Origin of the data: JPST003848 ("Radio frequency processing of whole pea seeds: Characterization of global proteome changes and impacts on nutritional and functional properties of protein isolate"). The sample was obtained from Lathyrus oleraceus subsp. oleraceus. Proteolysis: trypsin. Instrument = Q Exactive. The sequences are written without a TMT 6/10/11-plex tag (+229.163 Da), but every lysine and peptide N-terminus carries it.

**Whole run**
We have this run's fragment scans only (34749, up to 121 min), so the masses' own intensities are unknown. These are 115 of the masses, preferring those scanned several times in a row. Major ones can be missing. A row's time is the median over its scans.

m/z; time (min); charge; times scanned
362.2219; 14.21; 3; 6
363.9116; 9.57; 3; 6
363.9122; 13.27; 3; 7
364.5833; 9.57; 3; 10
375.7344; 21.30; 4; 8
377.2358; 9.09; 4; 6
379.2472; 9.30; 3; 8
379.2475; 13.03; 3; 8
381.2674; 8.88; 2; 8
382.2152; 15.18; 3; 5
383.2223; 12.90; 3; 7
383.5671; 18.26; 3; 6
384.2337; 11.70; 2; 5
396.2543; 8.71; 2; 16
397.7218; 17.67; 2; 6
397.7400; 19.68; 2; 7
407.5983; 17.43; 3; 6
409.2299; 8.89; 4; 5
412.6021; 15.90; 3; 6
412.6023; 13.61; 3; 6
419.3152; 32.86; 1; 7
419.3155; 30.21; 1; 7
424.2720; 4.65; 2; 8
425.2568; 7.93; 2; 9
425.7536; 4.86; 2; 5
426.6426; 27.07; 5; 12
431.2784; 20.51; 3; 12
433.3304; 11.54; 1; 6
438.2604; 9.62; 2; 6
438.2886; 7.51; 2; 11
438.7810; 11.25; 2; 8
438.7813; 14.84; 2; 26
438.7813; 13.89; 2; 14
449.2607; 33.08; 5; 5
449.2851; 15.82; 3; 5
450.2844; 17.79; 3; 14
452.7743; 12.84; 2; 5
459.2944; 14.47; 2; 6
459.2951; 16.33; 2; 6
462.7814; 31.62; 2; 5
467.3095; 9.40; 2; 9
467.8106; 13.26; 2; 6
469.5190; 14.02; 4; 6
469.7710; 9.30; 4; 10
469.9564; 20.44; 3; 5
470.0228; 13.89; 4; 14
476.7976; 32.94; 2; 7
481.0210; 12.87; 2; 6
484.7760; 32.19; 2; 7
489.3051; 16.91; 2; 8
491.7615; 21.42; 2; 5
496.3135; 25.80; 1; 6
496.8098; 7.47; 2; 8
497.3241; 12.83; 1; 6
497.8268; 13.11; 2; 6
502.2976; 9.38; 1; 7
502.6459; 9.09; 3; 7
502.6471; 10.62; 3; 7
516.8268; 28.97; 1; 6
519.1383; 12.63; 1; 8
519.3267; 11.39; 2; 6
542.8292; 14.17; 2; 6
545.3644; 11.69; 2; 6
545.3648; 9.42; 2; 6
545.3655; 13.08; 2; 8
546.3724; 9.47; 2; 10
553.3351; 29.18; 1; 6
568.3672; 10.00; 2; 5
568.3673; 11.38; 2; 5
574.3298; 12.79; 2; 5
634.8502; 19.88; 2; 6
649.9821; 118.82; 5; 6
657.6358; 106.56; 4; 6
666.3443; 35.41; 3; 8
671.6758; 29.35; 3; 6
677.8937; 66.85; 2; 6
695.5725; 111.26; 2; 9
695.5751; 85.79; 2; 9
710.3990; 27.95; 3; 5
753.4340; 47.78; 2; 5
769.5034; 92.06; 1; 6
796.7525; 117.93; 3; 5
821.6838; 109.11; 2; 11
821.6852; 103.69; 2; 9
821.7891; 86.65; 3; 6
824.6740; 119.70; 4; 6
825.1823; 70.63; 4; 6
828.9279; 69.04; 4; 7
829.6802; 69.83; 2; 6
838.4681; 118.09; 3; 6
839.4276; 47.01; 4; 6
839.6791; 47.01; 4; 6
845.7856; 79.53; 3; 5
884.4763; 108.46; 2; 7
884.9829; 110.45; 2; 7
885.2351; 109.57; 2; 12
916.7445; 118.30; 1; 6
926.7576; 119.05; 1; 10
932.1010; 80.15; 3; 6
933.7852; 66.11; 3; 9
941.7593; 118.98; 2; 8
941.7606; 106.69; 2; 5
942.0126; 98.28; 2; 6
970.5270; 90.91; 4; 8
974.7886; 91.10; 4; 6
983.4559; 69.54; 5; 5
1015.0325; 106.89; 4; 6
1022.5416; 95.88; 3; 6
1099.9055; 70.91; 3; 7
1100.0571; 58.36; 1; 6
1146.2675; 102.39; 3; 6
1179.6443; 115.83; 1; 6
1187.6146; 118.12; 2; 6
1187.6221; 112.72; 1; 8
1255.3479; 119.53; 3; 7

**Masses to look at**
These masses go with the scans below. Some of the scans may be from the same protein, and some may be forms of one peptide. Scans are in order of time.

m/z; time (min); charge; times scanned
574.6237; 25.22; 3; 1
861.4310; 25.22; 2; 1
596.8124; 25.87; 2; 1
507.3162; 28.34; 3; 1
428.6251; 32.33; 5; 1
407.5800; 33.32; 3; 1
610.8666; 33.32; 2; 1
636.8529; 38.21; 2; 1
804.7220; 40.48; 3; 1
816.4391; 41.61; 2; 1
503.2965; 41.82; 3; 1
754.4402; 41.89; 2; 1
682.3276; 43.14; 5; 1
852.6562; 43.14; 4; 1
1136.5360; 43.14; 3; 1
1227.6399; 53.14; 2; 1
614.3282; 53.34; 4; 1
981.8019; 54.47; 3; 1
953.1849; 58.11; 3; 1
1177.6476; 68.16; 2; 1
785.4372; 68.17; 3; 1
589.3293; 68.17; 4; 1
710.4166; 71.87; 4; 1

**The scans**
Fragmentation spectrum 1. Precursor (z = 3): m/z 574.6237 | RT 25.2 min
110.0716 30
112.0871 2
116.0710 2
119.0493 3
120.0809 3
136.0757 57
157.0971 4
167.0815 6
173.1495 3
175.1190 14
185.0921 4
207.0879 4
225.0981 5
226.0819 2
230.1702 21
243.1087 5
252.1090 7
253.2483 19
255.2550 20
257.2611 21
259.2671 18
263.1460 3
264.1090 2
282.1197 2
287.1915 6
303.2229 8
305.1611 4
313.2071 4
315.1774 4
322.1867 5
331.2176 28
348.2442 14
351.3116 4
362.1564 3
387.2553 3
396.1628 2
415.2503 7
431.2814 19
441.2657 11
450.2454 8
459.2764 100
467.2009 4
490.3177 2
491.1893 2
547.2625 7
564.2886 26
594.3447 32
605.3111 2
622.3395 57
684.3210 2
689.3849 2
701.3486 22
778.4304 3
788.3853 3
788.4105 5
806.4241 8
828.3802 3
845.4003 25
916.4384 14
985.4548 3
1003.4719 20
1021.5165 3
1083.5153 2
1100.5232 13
Sequences that fit: {"TQYPSAGSHNQFR": 0.99}
Protein: Low-temperature-induced 65 kDa protein (KIW84_012911, A0A9D5BIT4)
Assigned peaks: 175.1190 [y1], 322.1867 [y2], 450.2454 [y3], 564.2886 [y4], 701.3486 [y5], 788.3853 [y6], 845.4003 [y7], 916.4384 [y8], 1003.4719 [y9], 1100.5232 [y10], 331.2176 [b1], 459.2764 [b2], 622.3395 [b3], 806.4241 [b5], 1021.5165 [b8], 305.1611 [y2-NH3], 547.2625 [y4-NH3], 684.3210 [y5-NH3], 828.3802 [y7-NH3], 985.4548 [y9-H2O], 441.2657 [b2-H2O], 605.3111 [b3-NH3], 788.4105 [b5-H2O], 303.2229 [a1], 431.2814 [a2], 594.3447 [a3], 778.4304 [a5], 157.0971 [internal PS-CO], 167.0815 [internal PS-H2O], 185.0921 [internal PS], 207.0879 [internal SH-H2O], 225.0981 [internal SH], 243.1087 [internal NQ], 252.1090 [internal HN], 264.1090 [internal GSH-H2O], 282.1197 [internal GSH], 396.1628 [internal GSHN], 467.2009 [internal SHNQ], 110.0716 [immonium H], 112.0871 [immonium R-NH3], 120.0809 [immonium F], 136.0757 [immonium Y], 230.1702 [cleaved tag]

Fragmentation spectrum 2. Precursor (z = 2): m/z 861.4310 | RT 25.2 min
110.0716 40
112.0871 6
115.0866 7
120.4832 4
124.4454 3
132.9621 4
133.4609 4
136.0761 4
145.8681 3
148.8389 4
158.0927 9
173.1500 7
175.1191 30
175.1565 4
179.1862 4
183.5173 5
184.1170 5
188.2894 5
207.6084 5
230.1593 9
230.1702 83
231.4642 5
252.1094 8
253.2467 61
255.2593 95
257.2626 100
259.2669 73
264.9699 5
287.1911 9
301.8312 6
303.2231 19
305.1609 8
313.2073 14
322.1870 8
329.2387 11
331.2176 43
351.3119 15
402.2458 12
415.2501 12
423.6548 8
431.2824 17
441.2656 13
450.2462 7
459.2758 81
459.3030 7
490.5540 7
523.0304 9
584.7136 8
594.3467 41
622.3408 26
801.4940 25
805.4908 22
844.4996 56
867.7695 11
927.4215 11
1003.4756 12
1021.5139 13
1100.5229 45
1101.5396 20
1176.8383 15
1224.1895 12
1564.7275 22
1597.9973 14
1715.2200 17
Same neutral mass as scan 1, at another charge and at about the same time. Recurring here: that scan's b2, b3, b8, y1, y2, y3, y9 and y10.
Sequences that fit: {"TQYPSAGSHNQFR": 0.99}
Protein: Low-temperature-induced 65 kDa protein (KIW84_012911, A0A9D5BIT4)
Assigned peaks: 175.1191 [y1], 322.1870 [y2], 450.2462 [y3], 1003.4756 [y9], 1100.5229 [y10], 331.2176 [b1], 459.2758 [b2], 622.3408 [b3], 1021.5139 [b8], 158.0927 [y1-NH3], 305.1609 [y2-NH3], 441.2656 [b2-H2O], 303.2231 [a1], 431.2824 [a2], 594.3467 [a3], 110.0716 [immonium H], 112.0871 [immonium R-NH3], 136.0761 [immonium Y], 230.1702 [cleaved tag]

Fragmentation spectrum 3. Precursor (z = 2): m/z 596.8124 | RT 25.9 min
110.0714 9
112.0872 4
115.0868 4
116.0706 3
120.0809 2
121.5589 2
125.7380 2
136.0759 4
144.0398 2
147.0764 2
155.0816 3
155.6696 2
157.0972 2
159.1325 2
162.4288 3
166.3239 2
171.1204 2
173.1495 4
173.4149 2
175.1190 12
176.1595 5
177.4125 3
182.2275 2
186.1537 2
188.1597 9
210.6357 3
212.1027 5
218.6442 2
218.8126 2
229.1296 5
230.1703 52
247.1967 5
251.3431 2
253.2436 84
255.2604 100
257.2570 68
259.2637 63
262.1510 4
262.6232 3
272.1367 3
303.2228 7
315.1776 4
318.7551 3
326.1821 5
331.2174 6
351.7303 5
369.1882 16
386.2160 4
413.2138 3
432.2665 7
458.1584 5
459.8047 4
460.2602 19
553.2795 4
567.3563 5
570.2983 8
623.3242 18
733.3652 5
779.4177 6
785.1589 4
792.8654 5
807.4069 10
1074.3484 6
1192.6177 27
Sequences that fit: {"TEYPSPGGR": 0.99}
Protein: Low-temperature-induced 65 kDa protein (KIW84_012911, A0A9D5BIT4)
Assigned peaks: 175.1190 [y1], 386.2160 [y4], 570.2983 [y6], 733.3652 [y7], 331.2174 [b1], 460.2602 [b2], 623.3242 [b3], 807.4069 [b5], 272.1367 [y3-NH3], 369.1882 [y4-NH3], 553.2795 [y6-NH3], 303.2228 [a1], 432.2665 [a2], 779.4177 [a5], 1192.6177 [parent], 112.0872 [immonium R-NH3], 136.0759 [immonium Y], 230.1703 [cleaved tag]

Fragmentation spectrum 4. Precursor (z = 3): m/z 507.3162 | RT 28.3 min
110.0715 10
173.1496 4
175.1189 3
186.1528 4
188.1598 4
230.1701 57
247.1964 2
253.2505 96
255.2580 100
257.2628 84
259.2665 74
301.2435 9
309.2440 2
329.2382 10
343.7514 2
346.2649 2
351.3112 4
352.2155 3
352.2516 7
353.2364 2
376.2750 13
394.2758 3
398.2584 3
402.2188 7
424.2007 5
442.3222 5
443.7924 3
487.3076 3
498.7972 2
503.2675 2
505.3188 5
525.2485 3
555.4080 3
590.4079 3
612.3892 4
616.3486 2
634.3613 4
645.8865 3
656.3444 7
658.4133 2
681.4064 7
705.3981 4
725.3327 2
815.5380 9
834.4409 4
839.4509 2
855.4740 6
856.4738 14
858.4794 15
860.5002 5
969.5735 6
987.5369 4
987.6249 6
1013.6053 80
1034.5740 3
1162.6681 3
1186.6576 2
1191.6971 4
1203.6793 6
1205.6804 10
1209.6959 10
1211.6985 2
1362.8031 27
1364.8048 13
Sequences that fit: {"VKEAEEK": 0.90}
Protein: 20 kDa chaperonin, chloroplastic (KIW84_013778, A0A9D5GY82)
Assigned peaks: 376.2750 [y1], 505.3188 [y2], 634.3613 [y3], 705.3981 [y4], 834.4409 [y5], 1191.6971 [y6], 329.2382 [b1], 343.7514 [b2++], 815.5380 [b3], 443.7924 [b4++], 487.3076 [y2-H2O], 616.3486 [y3-H2O], 301.2435 [a1], 230.1701 [cleaved tag]

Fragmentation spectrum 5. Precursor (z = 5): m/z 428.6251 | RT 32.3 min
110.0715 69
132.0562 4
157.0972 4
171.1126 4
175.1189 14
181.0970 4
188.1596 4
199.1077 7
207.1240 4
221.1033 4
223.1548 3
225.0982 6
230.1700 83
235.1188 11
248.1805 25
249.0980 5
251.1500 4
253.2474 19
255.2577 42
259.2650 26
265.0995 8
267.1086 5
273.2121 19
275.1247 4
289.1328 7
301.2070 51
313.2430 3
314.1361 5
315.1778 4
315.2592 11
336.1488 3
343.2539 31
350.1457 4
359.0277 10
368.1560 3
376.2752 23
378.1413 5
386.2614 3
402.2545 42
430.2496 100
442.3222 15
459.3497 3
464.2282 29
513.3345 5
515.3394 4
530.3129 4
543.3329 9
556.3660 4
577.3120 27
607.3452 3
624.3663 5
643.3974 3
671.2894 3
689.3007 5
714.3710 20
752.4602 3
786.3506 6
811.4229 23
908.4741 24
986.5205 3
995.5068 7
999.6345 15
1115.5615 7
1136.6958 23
Sequences that fit: {"AELPTEHHSPPHLSAMR": 0.99}
Protein: Low-temperature-induced 65 kDa protein (KIW84_012911, A0A9D5BIT4)
Assigned peaks: 175.1189 [y1], 464.2282 [y4], 577.3120 [y5], 714.3710 [y6], 811.4229 [y7], 908.4741 [y8], 995.5068 [y9], 301.2070 [b1], 430.2496 [b2], 543.3329 [b3], 289.1328 [y2-NH3], 273.2121 [a1], 402.2545 [a2], 515.3394 [a3], 171.1126 [internal PT-CO], 181.0970 [internal PT-H2O], 199.1077 [internal PT], 207.1240 [internal PH-CO], 223.1548 [internal HL-CO], 225.0982 [internal HS], 235.1188 [internal PH], 249.0980 [internal EH-H2O], 251.1500 [internal HL], 267.1086 [internal EH], 275.1247 [internal HH], 350.1457 [internal TEH-H2O], 368.1560 [internal TEH], 689.3007 [internal PTEHHS], 110.0715 [immonium H], 230.1700 [cleaved tag]

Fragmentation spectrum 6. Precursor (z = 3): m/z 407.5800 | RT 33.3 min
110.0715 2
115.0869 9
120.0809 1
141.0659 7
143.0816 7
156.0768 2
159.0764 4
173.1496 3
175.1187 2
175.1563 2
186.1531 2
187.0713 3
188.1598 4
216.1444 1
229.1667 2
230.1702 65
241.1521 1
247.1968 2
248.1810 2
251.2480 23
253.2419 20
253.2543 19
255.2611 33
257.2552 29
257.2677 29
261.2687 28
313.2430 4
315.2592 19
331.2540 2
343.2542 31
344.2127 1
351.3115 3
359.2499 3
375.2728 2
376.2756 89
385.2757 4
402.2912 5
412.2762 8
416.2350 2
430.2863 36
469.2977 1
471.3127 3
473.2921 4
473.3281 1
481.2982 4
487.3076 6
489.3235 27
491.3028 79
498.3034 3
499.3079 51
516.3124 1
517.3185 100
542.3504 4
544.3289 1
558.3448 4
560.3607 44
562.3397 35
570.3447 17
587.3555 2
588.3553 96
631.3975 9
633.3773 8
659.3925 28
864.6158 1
Sequences that fit: {"ISSAAADK": 0.99}
Protein: Low-temperature-induced 65 kDa protein (KIW84_012911, A0A9D5BIT4)
Assigned peaks: 376.2756 [y1], 491.3028 [y2], 562.3397 [y3], 633.3773 [y4], 343.2542 [b1], 430.2863 [b2], 517.3185 [b3], 588.3553 [b4], 659.3925 [b5], 359.2499 [y1-NH3], 473.2921 [y2-H2O], 544.3289 [y3-H2O], 412.2762 [b2-H2O], 499.3079 [b3-H2O], 570.3447 [b4-H2O], 315.2592 [a1], 402.2912 [a2], 489.3235 [a3], 560.3607 [a4], 631.3975 [a5], 115.0869 [internal AA-CO], 141.0659 [internal SA-H2O], 143.0816 [internal AA], 159.0764 [internal SA], 187.0713 [internal AD], 230.1702 [cleaved tag]

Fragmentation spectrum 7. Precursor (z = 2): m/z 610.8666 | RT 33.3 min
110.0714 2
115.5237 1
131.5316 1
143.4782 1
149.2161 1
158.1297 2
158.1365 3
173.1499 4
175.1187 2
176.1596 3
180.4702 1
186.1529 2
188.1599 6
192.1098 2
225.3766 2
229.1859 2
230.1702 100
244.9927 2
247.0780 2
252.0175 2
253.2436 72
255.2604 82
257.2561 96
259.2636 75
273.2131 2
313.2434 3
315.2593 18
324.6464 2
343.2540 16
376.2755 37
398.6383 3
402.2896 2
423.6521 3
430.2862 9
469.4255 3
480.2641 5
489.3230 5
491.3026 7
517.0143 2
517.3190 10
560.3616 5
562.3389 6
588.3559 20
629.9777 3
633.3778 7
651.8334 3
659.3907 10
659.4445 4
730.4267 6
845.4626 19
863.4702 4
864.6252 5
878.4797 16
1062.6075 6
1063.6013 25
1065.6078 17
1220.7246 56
The same neutral mass as scan 6, at another charge and at about the same time. Recurring here: scan 6's b2, b3, b4, b5, y1, y2, y3 and y4.
Sequences that fit: {"ISSAAADK": 0.99}
Protein: Low-temperature-induced 65 kDa protein (KIW84_012911, A0A9D5BIT4)
Assigned peaks: 376.2755 [y1], 491.3026 [y2], 562.3389 [y3], 633.3778 [y4], 878.4797 [y7], 343.2540 [b1], 430.2862 [b2], 517.3190 [b3], 588.3559 [b4], 659.3907 [b5], 730.4267 [b6], 845.4626 [b7], 315.2593 [a1], 402.2896 [a2], 489.3230 [a3], 560.3616 [a4], 1220.7246 [parent], 230.1702 [cleaved tag]

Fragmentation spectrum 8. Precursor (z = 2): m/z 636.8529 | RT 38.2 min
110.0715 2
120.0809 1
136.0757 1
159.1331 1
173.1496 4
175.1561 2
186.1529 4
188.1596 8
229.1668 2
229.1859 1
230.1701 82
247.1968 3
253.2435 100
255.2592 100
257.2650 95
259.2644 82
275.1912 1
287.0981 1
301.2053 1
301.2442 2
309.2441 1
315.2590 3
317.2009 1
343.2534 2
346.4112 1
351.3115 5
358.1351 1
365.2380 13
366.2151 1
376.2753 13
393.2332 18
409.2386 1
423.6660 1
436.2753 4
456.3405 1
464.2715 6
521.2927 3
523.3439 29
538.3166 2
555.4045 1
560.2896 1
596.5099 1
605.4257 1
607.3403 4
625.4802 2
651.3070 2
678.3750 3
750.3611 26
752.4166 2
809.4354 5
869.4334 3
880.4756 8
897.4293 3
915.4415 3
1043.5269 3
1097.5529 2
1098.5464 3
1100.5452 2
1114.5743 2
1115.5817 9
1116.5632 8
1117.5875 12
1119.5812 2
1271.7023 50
Sequences that fit: {"YAGNDFK": 0.98}
Protein: 20 kDa chaperonin, chloroplastic (KIW84_013778, A0A9D5GY82)
Assigned peaks: 376.2753 [y1], 523.3439 [y2], 752.4166 [y4], 809.4354 [y5], 880.4756 [y6], 393.2332 [b1], 464.2715 [b2], 521.2927 [b3], 750.3611 [b5], 897.4293 [b6], 365.2380 [a1], 436.2753 [a2], 869.4334 [a6], 120.0809 [immonium F], 136.0757 [immonium Y], 230.1701 [cleaved tag]

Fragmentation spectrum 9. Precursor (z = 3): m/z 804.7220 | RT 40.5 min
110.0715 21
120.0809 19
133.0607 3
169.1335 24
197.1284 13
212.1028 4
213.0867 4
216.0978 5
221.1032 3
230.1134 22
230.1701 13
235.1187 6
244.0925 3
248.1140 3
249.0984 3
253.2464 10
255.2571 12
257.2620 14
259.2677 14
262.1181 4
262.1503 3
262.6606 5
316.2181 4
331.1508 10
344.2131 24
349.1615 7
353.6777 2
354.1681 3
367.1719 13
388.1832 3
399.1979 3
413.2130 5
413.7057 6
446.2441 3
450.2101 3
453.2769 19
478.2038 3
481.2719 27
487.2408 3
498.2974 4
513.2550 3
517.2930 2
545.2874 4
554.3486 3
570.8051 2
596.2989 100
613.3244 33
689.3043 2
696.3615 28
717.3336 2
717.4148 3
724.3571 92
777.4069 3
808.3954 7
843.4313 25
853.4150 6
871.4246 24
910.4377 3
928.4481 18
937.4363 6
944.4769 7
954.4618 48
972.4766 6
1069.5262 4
Sequences that fit: {"NHDQFTPVFNTSAQTQHPN": 0.99}
Protein: Low-temperature-induced 65 kDa protein (KIW84_012911, A0A9D5BIT4)
Assigned peaks: 133.0607 [y1], 230.1134 [y2], 367.1719 [y3], 344.2131 [b1], 481.2719 [b2], 596.2989 [b3], 724.3571 [b4], 871.4246 [b5], 972.4766 [b6], 1069.5262 [b7], 212.1028 [y2-H2O], 213.0867 [y2-NH3], 349.1615 [y3-H2O], 478.2038 [y4-NH3], 353.6777 [b4-H2O++], 354.1681 [b4-NH3++], 853.4150 [b5-H2O], 954.4618 [b6-H2O], 316.2181 [a1], 453.2769 [a2], 696.3615 [a4], 843.4313 [a5], 944.4769 [a6], 169.1335 [internal PV-CO], 197.1284 [internal PV], 216.0978 [internal NT], 235.1187 [internal HP], 244.0925 [internal DQ], 262.1181 [internal FN], 388.1832 [internal TSAQ], 110.0715 [immonium H], 120.0809 [immonium F], 230.1701 [cleaved tag]

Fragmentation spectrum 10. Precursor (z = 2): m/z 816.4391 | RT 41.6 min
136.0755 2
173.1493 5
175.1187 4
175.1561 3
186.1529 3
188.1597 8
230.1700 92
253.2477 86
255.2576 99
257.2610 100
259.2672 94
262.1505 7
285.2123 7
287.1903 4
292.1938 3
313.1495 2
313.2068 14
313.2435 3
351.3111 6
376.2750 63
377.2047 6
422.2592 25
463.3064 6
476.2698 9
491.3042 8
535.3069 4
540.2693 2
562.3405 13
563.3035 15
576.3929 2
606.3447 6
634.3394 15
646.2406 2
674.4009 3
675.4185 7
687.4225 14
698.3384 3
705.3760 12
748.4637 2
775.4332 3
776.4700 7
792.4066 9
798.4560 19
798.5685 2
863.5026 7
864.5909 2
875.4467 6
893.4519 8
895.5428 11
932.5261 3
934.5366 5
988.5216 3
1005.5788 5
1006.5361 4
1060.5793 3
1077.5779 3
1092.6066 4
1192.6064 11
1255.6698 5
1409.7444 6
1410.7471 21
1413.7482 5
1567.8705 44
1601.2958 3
Sequences that fit: {"M(+15.99)YSAASTIADK": 0.90}
Protein: Low-temperature-induced 65 kDa protein (KIW84_012911, A0A9D5BIT4)
Assigned peaks: 376.2750 [y1], 491.3042 [y2], 562.3405 [y3], 675.4185 [y4], 776.4700 [y5], 863.5026 [y6], 934.5366 [y7], 1005.5788 [y8], 1092.6066 [y9], 1255.6698 [y10], 377.2047 [b1], 540.2693 [b2], 698.3384 [b4], 476.2698 [b2-CH4SO], 563.3035 [b3-CH4SO], 634.3394 [b4-CH4SO], 705.3760 [b5-CH4SO], 792.4066 [b6-CH4SO], 893.4519 [b7-CH4SO], 1006.5361 [b8-CH4SO], 1077.5779 [b9-CH4SO], 1192.6064 [b10-CH4SO], 136.0755 [immonium Y], 230.1700 [cleaved tag]

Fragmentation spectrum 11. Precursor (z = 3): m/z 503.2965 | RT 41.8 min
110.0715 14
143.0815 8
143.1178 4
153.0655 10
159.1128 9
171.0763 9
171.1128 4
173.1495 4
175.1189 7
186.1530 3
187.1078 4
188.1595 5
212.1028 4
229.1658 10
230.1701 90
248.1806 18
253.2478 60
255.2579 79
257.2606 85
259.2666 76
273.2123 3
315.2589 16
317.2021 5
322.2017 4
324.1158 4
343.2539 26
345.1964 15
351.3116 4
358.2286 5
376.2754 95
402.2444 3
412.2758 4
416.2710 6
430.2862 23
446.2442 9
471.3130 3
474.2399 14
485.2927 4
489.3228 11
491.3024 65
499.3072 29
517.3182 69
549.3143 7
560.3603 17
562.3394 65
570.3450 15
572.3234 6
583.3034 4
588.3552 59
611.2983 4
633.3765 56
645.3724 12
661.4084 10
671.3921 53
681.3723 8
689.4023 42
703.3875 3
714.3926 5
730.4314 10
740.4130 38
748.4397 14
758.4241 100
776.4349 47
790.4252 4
Sequences that fit: {"ISSATSVAADK": 0.99}
Protein: Low-temperature-induced 65 kDa protein (KIW84_012911, A0A9D5BIT4)
Assigned peaks: 376.2754 [y1], 491.3024 [y2], 562.3394 [y3], 633.3765 [y4], 343.2539 [b1], 430.2862 [b2], 517.3182 [b3], 588.3552 [b4], 689.4023 [b5], 776.4349 [b6], 412.2758 [b2-H2O], 499.3072 [b3-H2O], 570.3450 [b4-H2O], 671.3921 [b5-H2O], 758.4241 [b6-H2O], 315.2589 [a1], 489.3228 [a3], 560.3603 [a4], 661.4084 [a5], 748.4397 [a6], 143.0815 [internal AA], 143.1178 [internal VA-CO], 159.1128 [internal SV-CO], 171.1128 [internal VA], 187.1078 [internal SV], 230.1701 [cleaved tag]

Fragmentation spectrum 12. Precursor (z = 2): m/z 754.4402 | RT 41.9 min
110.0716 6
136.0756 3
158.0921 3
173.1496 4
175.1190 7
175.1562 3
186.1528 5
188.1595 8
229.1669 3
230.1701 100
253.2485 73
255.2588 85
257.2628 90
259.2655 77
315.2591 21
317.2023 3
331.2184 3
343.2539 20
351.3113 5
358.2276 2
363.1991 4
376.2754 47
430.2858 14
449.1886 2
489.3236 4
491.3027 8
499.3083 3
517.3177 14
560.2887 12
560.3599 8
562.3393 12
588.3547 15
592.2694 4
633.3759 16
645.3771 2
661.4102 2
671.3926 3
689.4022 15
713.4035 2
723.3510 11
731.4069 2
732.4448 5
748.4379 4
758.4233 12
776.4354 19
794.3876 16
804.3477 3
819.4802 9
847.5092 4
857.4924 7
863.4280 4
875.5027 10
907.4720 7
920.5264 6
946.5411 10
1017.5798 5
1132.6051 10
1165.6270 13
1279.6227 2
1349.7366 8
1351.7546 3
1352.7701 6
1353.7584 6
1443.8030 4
Same neutral mass as scan 11, in a different charge state and at about the same time. Recurring here: scan 11's b3, b4, b5, b6, y1, y2, y3 and y4.
Sequences that fit: {"ISSATSVAADK": 0.99}
Protein: Low-temperature-induced 65 kDa protein (KIW84_012911, A0A9D5BIT4)
Assigned peaks: 376.2754 [y1], 491.3027 [y2], 562.3393 [y3], 633.3759 [y4], 732.4448 [y5], 819.4802 [y6], 920.5264 [y7], 1165.6270 [y10], 343.2539 [b1], 430.2858 [b2], 517.3177 [b3], 588.3547 [b4], 689.4022 [b5], 776.4354 [b6], 875.5027 [b7], 946.5411 [b8], 1017.5798 [b9], 1132.6051 [b10], 499.3083 [b3-H2O], 671.3926 [b5-H2O], 758.4233 [b6-H2O], 857.4924 [b7-H2O], 315.2591 [a1], 489.3236 [a3], 560.3599 [a4], 661.4102 [a5], 748.4379 [a6], 847.5092 [a7], 230.1701 [cleaved tag]

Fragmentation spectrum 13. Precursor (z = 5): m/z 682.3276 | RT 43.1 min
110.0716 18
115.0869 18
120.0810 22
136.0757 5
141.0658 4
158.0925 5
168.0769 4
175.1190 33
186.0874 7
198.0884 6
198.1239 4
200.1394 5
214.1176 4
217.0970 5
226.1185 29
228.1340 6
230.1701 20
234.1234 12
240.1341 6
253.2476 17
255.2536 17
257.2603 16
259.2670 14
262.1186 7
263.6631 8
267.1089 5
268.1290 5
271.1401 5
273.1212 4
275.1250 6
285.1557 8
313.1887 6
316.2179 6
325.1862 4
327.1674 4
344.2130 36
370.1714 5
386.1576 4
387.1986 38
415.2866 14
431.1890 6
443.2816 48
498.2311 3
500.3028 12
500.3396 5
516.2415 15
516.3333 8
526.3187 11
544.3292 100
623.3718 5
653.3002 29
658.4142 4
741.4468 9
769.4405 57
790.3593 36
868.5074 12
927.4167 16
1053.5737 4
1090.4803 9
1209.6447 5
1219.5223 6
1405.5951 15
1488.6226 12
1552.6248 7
Sequences that fit: {"NVTPQVQGVNFGGTNIM(+15.99)GEEYHHHEPDR": 0.99}
Protein: Low-temperature-induced 65 kDa protein (KIW84_012911, A0A9D5BIT4)
Assigned peaks: 175.1190 [y1], 387.1986 [y3], 516.2415 [y4], 653.3002 [y5], 790.3593 [y6], 927.4167 [y7], 1090.4803 [y8], 1219.5223 [y9], 1405.5951 [y11], 1552.6248 [y12], 344.2130 [b1], 443.2816 [b2], 544.3292 [b3], 769.4405 [b5], 868.5074 [b6], 158.0925 [y1-NH3], 273.1212 [y2-NH3], 370.1714 [y3-NH3], 498.2311 [y4-H2O], 1488.6226 [y12-CH4SO], 526.3187 [b3-H2O], 623.3718 [b4-H2O], 316.2179 [a1], 415.2866 [a2], 516.3333 [a3], 741.4468 [a5], 186.0874 [internal QG], 198.1239 [internal PQ-CO], 200.1394 [internal QV-CO], 214.1176 [internal VN], 226.1185 [internal PQ], 228.1340 [internal QV], 234.1234 [internal NF-CO], 262.1186 [internal NF], 267.1089 [internal HE], 271.1401 [internal GVN], 275.1250 [internal HH], 285.1557 [internal VQG], 325.1862 [internal PQV], 327.1674 [internal TPQ], 110.0716 [immonium H], 120.0810 [immonium F], 136.0757 [immonium Y], 230.1701 [cleaved tag]

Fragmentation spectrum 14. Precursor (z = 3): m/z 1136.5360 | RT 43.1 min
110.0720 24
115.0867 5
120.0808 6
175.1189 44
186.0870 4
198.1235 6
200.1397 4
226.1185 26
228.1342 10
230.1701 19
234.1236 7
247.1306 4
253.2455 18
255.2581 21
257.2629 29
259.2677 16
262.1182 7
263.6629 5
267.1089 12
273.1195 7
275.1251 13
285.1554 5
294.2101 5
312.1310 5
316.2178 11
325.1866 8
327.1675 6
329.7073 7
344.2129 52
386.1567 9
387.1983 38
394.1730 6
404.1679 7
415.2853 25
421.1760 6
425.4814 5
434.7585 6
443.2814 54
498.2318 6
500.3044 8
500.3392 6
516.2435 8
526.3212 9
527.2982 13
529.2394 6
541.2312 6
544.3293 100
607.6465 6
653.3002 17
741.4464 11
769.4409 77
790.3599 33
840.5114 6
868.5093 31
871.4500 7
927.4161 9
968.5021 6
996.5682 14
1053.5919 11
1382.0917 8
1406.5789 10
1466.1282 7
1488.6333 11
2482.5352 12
Same neutral mass as scan 13, in a different charge state and at about the same time. Recurring here: scan 13's b5, b6, y1, y3, y4, y5, y6 and y7.
Sequences that fit: {"NVTPQVQGVNFGGTNIM(+15.99)GEEYHHHEPDR": 0.90}
Protein: Low-temperature-induced 65 kDa protein (KIW84_012911, A0A9D5BIT4)
Assigned peaks: 175.1189 [y1], 387.1983 [y3], 516.2435 [y4], 653.3002 [y5], 790.3599 [y6], 927.4161 [y7], 344.2129 [b1], 443.2814 [b2], 544.3293 [b3], 769.4409 [b5], 868.5093 [b6], 996.5682 [b7], 1053.5919 [b8], 273.1195 [y2-NH3], 498.2318 [y4-H2O], 1488.6333 [y12-CH4SO], 526.3212 [b3-H2O], 527.2982 [b3-NH3], 316.2178 [a1], 415.2853 [a2], 741.4464 [a5], 840.5114 [a6], 186.0870 [internal QG], 198.1235 [internal PQ-CO], 200.1397 [internal QV-CO], 226.1185 [internal PQ], 228.1342 [internal QV], 234.1236 [internal NF-CO], 247.1306 [internal HH-CO], 262.1182 [internal NF], 267.1089 [internal HE], 275.1251 [internal HH], 285.1554 [internal VQG], 325.1866 [internal PQV], 327.1675 [internal TPQ], 386.1567 [internal HHE-H2O], 404.1679 [internal HHE], 110.0720 [immonium H], 120.0808 [immonium F], 230.1701 [cleaved tag]

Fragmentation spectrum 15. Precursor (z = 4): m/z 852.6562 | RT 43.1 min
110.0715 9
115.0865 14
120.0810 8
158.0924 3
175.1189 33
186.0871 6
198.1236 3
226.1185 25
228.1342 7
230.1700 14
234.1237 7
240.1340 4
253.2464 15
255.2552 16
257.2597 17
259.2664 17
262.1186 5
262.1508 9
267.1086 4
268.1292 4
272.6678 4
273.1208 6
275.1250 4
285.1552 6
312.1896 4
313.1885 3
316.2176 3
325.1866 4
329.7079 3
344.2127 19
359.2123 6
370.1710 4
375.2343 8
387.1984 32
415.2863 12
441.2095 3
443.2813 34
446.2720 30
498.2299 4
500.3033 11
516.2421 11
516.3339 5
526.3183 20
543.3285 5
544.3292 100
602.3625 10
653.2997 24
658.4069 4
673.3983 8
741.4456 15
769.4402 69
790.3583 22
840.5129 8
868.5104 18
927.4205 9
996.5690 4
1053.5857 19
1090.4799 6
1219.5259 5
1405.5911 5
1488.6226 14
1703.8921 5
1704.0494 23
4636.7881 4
The same neutral mass as scan 13, at another charge and at about the same time. Recurring here: that scan's y3, y4, y5, y6, y7, y8, y9 and y11.
Sequences that fit: {"NVTPQVQGVNFGGTNIM(+15.99)GEEYHHHEPDR": 0.99}
Protein: Low-temperature-induced 65 kDa protein (KIW84_012911, A0A9D5BIT4)
Assigned peaks: 175.1189 [y1], 387.1984 [y3], 516.2421 [y4], 653.2997 [y5], 790.3583 [y6], 927.4205 [y7], 1090.4799 [y8], 1219.5259 [y9], 1405.5911 [y11], 344.2127 [b1], 443.2813 [b2], 544.3292 [b3], 769.4402 [b5], 868.5104 [b6], 996.5690 [b7], 1053.5857 [b8], 158.0924 [y1-NH3], 273.1208 [y2-NH3], 370.1710 [y3-NH3], 498.2299 [y4-H2O], 1488.6226 [y12-CH4SO], 526.3183 [b3-H2O], 316.2176 [a1], 415.2863 [a2], 516.3339 [a3], 741.4456 [a5], 840.5129 [a6], 186.0871 [internal QG], 198.1236 [internal PQ-CO], 226.1185 [internal PQ], 228.1342 [internal QV], 234.1237 [internal NF-CO], 262.1186 [internal NF], 267.1086 [internal HE], 275.1250 [internal HH], 285.1552 [internal VQG], 325.1866 [internal PQV], 110.0715 [immonium H], 120.0810 [immonium F], 230.1700 [cleaved tag]

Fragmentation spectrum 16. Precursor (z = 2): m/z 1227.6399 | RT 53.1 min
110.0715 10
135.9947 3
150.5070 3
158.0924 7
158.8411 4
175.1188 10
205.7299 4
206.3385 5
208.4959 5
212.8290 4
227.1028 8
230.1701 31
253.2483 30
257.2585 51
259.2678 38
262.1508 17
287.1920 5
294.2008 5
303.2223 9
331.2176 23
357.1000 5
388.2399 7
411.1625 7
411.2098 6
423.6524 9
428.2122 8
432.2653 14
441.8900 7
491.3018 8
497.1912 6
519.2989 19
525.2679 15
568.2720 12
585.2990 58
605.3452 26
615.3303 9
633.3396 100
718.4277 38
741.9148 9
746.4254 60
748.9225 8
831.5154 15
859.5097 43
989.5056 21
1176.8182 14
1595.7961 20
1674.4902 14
Sequences that fit: {"TTSNLLPVTGHDQYLPPESR": 0.90}
Protein: Low-temperature-induced 65 kDa protein (KIW84_012911, A0A9D5BIT4)
Assigned peaks: 175.1188 [y1], 262.1508 [y2], 585.2990 [y5], 989.5056 [y8], 331.2176 [b1], 432.2653 [b2], 519.2989 [b3], 633.3396 [b4], 746.4254 [b5], 859.5097 [b6], 158.0924 [y1-NH3], 568.2720 [y5-NH3], 615.3303 [b4-H2O], 303.2223 [a1], 491.3018 [a3], 605.3452 [a4], 718.4277 [a5], 831.5154 [a6], 227.1028 [internal PE], 411.1625 [internal TGHD], 110.0715 [immonium H], 230.1701 [cleaved tag]

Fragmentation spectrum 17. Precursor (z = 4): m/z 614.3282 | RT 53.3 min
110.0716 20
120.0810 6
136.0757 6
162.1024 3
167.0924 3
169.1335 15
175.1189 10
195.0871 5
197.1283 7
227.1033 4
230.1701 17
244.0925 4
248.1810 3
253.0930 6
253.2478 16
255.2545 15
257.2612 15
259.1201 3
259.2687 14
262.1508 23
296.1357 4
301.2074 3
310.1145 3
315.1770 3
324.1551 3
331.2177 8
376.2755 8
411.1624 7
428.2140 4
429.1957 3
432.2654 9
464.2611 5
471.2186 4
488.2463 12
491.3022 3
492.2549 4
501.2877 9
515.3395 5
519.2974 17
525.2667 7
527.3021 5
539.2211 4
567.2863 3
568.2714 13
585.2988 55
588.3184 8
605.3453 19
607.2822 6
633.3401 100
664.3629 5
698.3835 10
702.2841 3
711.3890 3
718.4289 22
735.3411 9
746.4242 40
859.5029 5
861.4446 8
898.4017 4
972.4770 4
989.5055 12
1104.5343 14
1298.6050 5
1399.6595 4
The same neutral mass as scan 16, in a different charge state and at about the same time. Shared peaks include that scan's b3, b4, b5, b6, y1, y2, y5 and y8.
Sequences that fit: {"TTSNLLPVTGHDQYLPPESR": 0.99}
Protein: Low-temperature-induced 65 kDa protein (KIW84_012911, A0A9D5BIT4)
Assigned peaks: 175.1189 [y1], 262.1508 [y2], 488.2463 [y4], 585.2988 [y5], 698.3835 [y6], 861.4446 [y7], 989.5055 [y8], 1104.5343 [y9], 1298.6050 [y11], 1399.6595 [y12], 331.2177 [b1], 432.2654 [b2], 519.2974 [b3], 633.3401 [b4], 746.4242 [b5], 859.5029 [b6], 471.2186 [y4-NH3], 567.2863 [y5-H2O], 568.2714 [y5-NH3], 972.4770 [y8-NH3], 501.2877 [b3-H2O], 491.3022 [a3], 605.3453 [a4], 718.4289 [a5], 167.0924 [internal GH-CO], 169.1335 [internal PV-CO], 195.0871 [internal GH], 197.1283 [internal PV], 227.1033 [internal PE], 244.0925 [internal DQ], 253.0930 [internal HD], 296.1357 [internal TGH], 310.1145 [internal GHD], 324.1551 [internal PPE], 411.1624 [internal TGHD], 492.2549 [internal PVTGH], 607.2822 [internal PVTGHD], 110.0716 [immonium H], 136.0757 [immonium Y], 230.1701 [cleaved tag]

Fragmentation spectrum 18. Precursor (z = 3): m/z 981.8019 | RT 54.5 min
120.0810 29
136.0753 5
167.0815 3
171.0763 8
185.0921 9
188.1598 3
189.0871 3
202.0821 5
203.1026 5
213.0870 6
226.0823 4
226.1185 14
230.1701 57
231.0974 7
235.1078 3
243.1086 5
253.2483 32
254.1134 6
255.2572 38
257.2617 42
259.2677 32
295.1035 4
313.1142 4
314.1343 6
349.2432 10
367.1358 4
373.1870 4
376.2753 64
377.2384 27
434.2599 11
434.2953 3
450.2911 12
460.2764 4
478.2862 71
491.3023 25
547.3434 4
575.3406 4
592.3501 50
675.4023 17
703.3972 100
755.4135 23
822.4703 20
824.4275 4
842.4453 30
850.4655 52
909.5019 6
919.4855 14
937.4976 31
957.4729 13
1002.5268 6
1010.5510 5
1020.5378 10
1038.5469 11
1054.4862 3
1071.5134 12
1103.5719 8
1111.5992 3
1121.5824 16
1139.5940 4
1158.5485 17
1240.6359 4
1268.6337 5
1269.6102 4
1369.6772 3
Sequences that fit: {"FTPQFSTTETSSNQSNDSYTDK": 0.99}
Protein: Low-temperature-induced 65 kDa protein (KIW84_012911, A0A9D5BIT4)
Assigned peaks: 376.2753 [y1], 491.3023 [y2], 592.3501 [y3], 755.4135 [y4], 842.4453 [y5], 957.4729 [y6], 1071.5134 [y7], 1158.5485 [y8], 377.2384 [b1], 478.2862 [b2], 575.3406 [b3], 703.3972 [b4], 850.4655 [b5], 937.4976 [b6], 1038.5469 [b7], 1139.5940 [b8], 1268.6337 [b9], 1369.6772 [b10], 824.4275 [y5-H2O], 1054.4862 [y7-NH3], 460.2764 [b2-H2O], 919.4855 [b6-H2O], 1020.5378 [b7-H2O], 1121.5824 [b8-H2O], 349.2432 [a1], 450.2911 [a2], 547.3434 [a3], 675.4023 [a4], 822.4703 [a5], 909.5019 [a6], 1010.5510 [a7], 1111.5992 [a8], 1240.6359 [a9], 171.0763 [internal ST-H2O], 185.0921 [internal TT-H2O], 189.0871 [internal ST], 202.0821 [internal SN], 203.1026 [internal TT], 213.0870 [internal TE-H2O], 226.1185 [internal PQ], 231.0974 [internal TE], 235.1078 [internal FS], 243.1086 [internal NQ], 373.1870 [internal PQF], 120.0810 [immonium F], 136.0753 [immonium Y], 230.1701 [cleaved tag]

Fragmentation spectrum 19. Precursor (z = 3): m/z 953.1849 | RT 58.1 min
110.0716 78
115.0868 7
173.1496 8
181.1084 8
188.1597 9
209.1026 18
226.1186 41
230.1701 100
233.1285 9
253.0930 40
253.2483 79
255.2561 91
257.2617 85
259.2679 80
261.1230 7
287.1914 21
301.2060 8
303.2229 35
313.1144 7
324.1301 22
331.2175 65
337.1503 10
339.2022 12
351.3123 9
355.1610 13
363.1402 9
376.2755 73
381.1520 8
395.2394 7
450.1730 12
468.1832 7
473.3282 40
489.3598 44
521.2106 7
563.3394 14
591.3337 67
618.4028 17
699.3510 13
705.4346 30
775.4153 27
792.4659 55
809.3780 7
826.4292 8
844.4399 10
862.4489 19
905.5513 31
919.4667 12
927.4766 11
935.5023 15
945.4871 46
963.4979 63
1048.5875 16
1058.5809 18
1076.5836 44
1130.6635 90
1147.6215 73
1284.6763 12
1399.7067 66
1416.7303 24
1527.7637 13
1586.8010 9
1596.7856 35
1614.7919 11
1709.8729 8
Sequences that fit: {"TPYPSSTIAHDQSLPQLSSEIK": 0.99}
Protein: Low-temperature-induced 65 kDa protein (KIW84_012911, A0A9D5BIT4)
Assigned peaks: 376.2755 [y1], 489.3598 [y2], 618.4028 [y3], 705.4346 [y4], 792.4659 [y5], 905.5513 [y6], 1130.6635 [y8], 331.2175 [b1], 591.3337 [b3], 775.4153 [b5], 862.4489 [b6], 963.4979 [b7], 1076.5836 [b8], 1147.6215 [b9], 1284.6763 [b10], 1399.7067 [b11], 1527.7637 [b12], 1614.7919 [b13], 844.4399 [b6-H2O], 945.4871 [b7-H2O], 1058.5809 [b8-H2O], 1596.7856 [b13-H2O], 1709.8729 [b14-H2O], 303.2229 [a1], 563.3394 [a3], 935.5023 [a7], 1048.5875 [a8], 1586.8010 [a13], 181.1084 [internal AH-CO], 209.1026 [internal AH], 226.1186 [internal PQ], 233.1285 [internal PY-CO], 253.0930 [internal HD], 261.1230 [internal PY], 324.1301 [internal AHD], 339.2022 [internal LPQ], 381.1520 [internal HDQ], 468.1832 [internal HDQS], 110.0716 [immonium H], 230.1701 [cleaved tag]

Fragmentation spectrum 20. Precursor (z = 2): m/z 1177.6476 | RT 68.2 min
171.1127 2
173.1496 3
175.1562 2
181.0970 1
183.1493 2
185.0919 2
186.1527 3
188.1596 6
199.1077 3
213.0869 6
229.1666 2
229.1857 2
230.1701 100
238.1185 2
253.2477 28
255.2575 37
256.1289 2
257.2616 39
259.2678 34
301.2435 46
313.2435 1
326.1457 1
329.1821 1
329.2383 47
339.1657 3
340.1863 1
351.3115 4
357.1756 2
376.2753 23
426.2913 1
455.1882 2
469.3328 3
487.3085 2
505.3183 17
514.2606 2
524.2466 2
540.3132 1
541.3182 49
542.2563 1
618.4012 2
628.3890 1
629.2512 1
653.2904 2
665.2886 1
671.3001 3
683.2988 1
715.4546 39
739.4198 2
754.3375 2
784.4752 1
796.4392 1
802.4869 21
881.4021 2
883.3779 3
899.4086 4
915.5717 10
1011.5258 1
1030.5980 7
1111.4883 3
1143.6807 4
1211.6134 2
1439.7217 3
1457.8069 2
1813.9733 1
Sequences that fit: {"VPDPTGTGGAEIDISPIEK": 0.99}
Protein: Low-temperature-induced 65 kDa protein (KIW84_012911, A0A9D5BIT4)
Assigned peaks: 376.2753 [y1], 505.3183 [y2], 618.4012 [y3], 715.4546 [y4], 802.4869 [y5], 915.5717 [y6], 1030.5980 [y7], 1143.6807 [y8], 1457.8069 [y12], 1813.9733 [y16], 329.2383 [b1], 426.2913 [b2], 541.3182 [b3], 739.4198 [b5], 796.4392 [b6], 1011.5258 [b9], 1211.6134 [b11], 1439.7217 [b13], 487.3085 [y2-H2O], 784.4752 [y5-H2O], 301.2435 [a1], 171.1127 [internal PT-CO], 181.0970 [internal PT-H2O], 185.0919 [internal SP], 199.1077 [internal PT], 213.0869 [internal PD], 238.1185 [internal PTG-H2O], 256.1289 [internal PTG], 340.1863 [internal PIE], 357.1756 [internal PTGT], 230.1701 [cleaved tag]

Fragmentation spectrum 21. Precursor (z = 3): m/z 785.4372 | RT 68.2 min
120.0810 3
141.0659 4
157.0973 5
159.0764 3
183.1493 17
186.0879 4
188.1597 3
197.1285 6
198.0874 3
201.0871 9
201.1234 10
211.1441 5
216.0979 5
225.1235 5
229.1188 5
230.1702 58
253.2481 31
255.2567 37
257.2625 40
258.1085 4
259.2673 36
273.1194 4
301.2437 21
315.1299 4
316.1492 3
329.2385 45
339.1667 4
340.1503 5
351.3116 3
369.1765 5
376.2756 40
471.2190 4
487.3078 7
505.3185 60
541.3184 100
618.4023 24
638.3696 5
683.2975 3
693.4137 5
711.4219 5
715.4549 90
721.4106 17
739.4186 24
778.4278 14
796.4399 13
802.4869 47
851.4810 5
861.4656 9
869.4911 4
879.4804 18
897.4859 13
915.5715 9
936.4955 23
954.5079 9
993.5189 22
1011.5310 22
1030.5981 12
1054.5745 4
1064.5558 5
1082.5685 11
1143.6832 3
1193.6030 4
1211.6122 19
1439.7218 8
The same neutral mass as scan 20, at another charge and at about the same time. Shared peaks include scan 20's y1, y2, y3, y4, y5, y6, y7 and y8.
Sequences that fit: {"VPDPTGTGGAEIDISPIEK": 0.99}
Protein: Low-temperature-induced 65 kDa protein (KIW84_012911, A0A9D5BIT4)
Assigned peaks: 376.2756 [y1], 505.3185 [y2], 618.4023 [y3], 715.4549 [y4], 802.4869 [y5], 915.5715 [y6], 1030.5981 [y7], 1143.6832 [y8], 329.2385 [b1], 541.3184 [b3], 638.3696 [b4], 739.4186 [b5], 796.4399 [b6], 897.4859 [b7], 954.5079 [b8], 1011.5310 [b9], 1082.5685 [b10], 1211.6122 [b11], 1439.7218 [b13], 487.3078 [y2-H2O], 721.4106 [b5-H2O], 778.4278 [b6-H2O], 879.4804 [b7-H2O], 936.4955 [b8-H2O], 993.5189 [b9-H2O], 1064.5558 [b10-H2O], 1193.6030 [b11-H2O], 301.2437 [a1], 711.4219 [a5], 869.4911 [a7], 1054.5745 [a10], 141.0659 [internal TG-H2O], 159.0764 [internal TG], 183.1493 [internal PI-CO], 186.0879 [internal GGA], 198.0874 [internal GTG-H2O], 201.0871 [internal AE], 201.1234 [internal IS], 211.1441 [internal PI], 216.0979 [internal GTG], 229.1188 [internal ID], 258.1085 [internal GAE], 273.1194 [internal GTGG], 315.1299 [internal GGAE], 316.1492 [internal DIS], 471.2190 [internal PTGTGG], 230.1702 [cleaved tag]

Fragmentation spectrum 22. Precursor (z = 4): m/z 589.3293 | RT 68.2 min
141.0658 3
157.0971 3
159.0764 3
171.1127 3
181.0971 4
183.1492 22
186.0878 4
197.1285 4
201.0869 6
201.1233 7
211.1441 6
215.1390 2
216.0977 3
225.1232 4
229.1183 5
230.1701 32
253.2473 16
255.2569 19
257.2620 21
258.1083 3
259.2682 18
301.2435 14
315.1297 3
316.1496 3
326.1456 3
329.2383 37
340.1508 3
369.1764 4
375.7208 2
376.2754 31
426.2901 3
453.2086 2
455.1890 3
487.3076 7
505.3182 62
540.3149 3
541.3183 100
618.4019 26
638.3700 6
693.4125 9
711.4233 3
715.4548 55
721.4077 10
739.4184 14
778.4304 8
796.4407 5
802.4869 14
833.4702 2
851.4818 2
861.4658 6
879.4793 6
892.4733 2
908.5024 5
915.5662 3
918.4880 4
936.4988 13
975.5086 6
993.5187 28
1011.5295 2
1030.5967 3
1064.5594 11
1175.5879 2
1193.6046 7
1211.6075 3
Same neutral mass as scan 21, at another charge and at about the same time. The peaks in common include scan 21's b11, y1, y2, y3, y4, y5, y6 and y7.
Sequences that fit: {"VPDPTGTGGAEIDISPIEK": 0.99}
Protein: Low-temperature-induced 65 kDa protein (KIW84_012911, A0A9D5BIT4)
Assigned peaks: 376.2754 [y1], 505.3182 [y2], 618.4019 [y3], 715.4548 [y4], 802.4869 [y5], 915.5662 [y6], 1030.5967 [y7], 329.2383 [b1], 426.2901 [b2], 541.3183 [b3], 638.3700 [b4], 739.4184 [b5], 796.4407 [b6], 1011.5295 [b9], 1211.6075 [b11], 487.3076 [y2-H2O], 721.4077 [b5-H2O], 778.4304 [b6-H2O], 879.4793 [b7-H2O], 936.4988 [b8-H2O], 993.5187 [b9-H2O], 1064.5594 [b10-H2O], 1193.6046 [b11-H2O], 301.2435 [a1], 711.4233 [a5], 141.0658 [internal TG-H2O], 159.0764 [internal TG], 183.1492 [internal PI-CO], 186.0878 [internal GGA], 201.0869 [internal AE], 201.1233 [internal IS], 211.1441 [internal PI], 216.0977 [internal GTG], 229.1183 [internal ID], 258.1083 [internal GAE], 315.1297 [internal GGAE], 316.1496 [internal DIS], 230.1701 [cleaved tag]

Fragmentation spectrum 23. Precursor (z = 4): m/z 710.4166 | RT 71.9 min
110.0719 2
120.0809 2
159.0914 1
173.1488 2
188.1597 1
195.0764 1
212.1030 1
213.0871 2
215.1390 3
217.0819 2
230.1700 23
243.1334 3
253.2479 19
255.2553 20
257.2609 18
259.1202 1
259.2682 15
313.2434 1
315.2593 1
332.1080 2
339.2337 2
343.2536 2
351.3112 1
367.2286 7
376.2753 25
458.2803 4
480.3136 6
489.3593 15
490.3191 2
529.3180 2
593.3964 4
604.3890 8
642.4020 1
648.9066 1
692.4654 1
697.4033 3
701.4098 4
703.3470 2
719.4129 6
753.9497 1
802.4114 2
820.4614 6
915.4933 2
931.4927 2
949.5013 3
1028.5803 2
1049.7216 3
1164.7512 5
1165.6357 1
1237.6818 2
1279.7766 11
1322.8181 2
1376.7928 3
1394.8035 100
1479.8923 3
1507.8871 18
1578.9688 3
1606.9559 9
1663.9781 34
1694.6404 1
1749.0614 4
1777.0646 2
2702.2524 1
Sequences that fit: {"HLIVKDDDIVGILETDDIK": 0.99}
Protein: 20 kDa chaperonin, chloroplastic (KIW84_013778, A0A9D5GY82)
Assigned peaks: 376.2753 [y1], 489.3593 [y2], 604.3890 [y3], 719.4129 [y4], 820.4614 [y5], 949.5013 [y6], 367.2286 [b1], 480.3136 [b2], 593.3964 [b3], 692.4654 [b4], 1049.7216 [b5], 1164.7512 [b6], 1279.7766 [b7], 1394.8035 [b8], 1507.8871 [b9], 1606.9559 [b10], 1663.9781 [b11], 1777.0646 [b12], 931.4927 [y6-H2O], 1376.7928 [b8-H2O], 339.2337 [a1], 1479.8923 [a9], 1578.9688 [a10], 1749.0614 [a12], 215.1390 [internal LE-CO], 217.0819 [internal TD], 243.1334 [internal LE], 332.1080 [internal TDD], 703.3470 [internal KDDD], 110.0719 [immonium H], 230.1700 [cleaved tag]

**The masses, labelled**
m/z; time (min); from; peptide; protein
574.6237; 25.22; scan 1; TQYPSAGSHNQFR; Low-temperature-induced 65 kDa protein (A0A9D5BIT4)
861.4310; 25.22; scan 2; TQYPSAGSHNQFR; Low-temperature-induced 65 kDa protein (A0A9D5BIT4)
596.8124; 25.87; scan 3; TEYPSPGGR; Low-temperature-induced 65 kDa protein (A0A9D5BIT4)
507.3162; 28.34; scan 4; VKEAEEK; 20 kDa chaperonin, chloroplastic (A0A9D5GY82)
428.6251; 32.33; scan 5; AELPTEHHSPPHLSAMR; Low-temperature-induced 65 kDa protein (A0A9D5BIT4)
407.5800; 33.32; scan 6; ISSAAADK; Low-temperature-induced 65 kDa protein (A0A9D5BIT4)
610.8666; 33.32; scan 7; ISSAAADK; Low-temperature-induced 65 kDa protein (A0A9D5BIT4)
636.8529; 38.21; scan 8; YAGNDFK; 20 kDa chaperonin, chloroplastic (A0A9D5GY82)
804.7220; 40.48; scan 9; NHDQFTPVFNTSAQTQHPN; Low-temperature-induced 65 kDa protein (A0A9D5BIT4)
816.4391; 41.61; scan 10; M(+15.99)YSAASTIADK; Low-temperature-induced 65 kDa protein (A0A9D5BIT4)
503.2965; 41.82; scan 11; ISSATSVAADK; Low-temperature-induced 65 kDa protein (A0A9D5BIT4)
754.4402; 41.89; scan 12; ISSATSVAADK; Low-temperature-induced 65 kDa protein (A0A9D5BIT4)
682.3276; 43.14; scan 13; NVTPQVQGVNFGGTNIM(+15.99)GEEYHHHEPDR; Low-temperature-induced 65 kDa protein (A0A9D5BIT4)
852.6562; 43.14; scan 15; NVTPQVQGVNFGGTNIM(+15.99)GEEYHHHEPDR; Low-temperature-induced 65 kDa protein (A0A9D5BIT4)
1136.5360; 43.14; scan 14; NVTPQVQGVNFGGTNIM(+15.99)GEEYHHHEPDR; Low-temperature-induced 65 kDa protein (A0A9D5BIT4)
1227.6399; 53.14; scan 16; TTSNLLPVTGHDQYLPPESR; Low-temperature-induced 65 kDa protein (A0A9D5BIT4)
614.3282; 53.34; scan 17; TTSNLLPVTGHDQYLPPESR; Low-temperature-induced 65 kDa protein (A0A9D5BIT4)
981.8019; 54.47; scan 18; FTPQFSTTETSSNQSNDSYTDK; Low-temperature-induced 65 kDa protein (A0A9D5BIT4)
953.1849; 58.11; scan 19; TPYPSSTIAHDQSLPQLSSEIK; Low-temperature-induced 65 kDa protein (A0A9D5BIT4)
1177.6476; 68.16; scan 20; VPDPTGTGGAEIDISPIEK; Low-temperature-induced 65 kDa protein (A0A9D5BIT4)
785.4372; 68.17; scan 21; VPDPTGTGGAEIDISPIEK; Low-temperature-induced 65 kDa protein (A0A9D5BIT4)
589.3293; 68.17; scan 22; VPDPTGTGGAEIDISPIEK; Low-temperature-induced 65 kDa protein (A0A9D5BIT4)
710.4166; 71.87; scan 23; HLIVKDDDIVGILETDDIK; 20 kDa chaperonin, chloroplastic (A0A9D5GY82)

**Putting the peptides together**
- Scans 1, 2, 3, 5, 6, 7, 9, 10, 11, 12, 13, 14, 15, 16, 17, 18, 19, 20, 21 and 22: 12 peptides of Low-temperature-induced 65 kDa protein (KIW84_012911, A0A9D5BIT4). These scans cover residues 96-123, 161-179, 222-243, 249-267, 328-347, 504-516, 547-572, 575-607, 645-652 and 688-698 of its 1036 residues.
- Scans 4, 8 and 23: 3 peptides of 20 kDa chaperonin, chloroplastic (KIW84_013778, A0A9D5GY82). These scans cover residues 74-80, 141-159 and 228-234 of its 254 residues.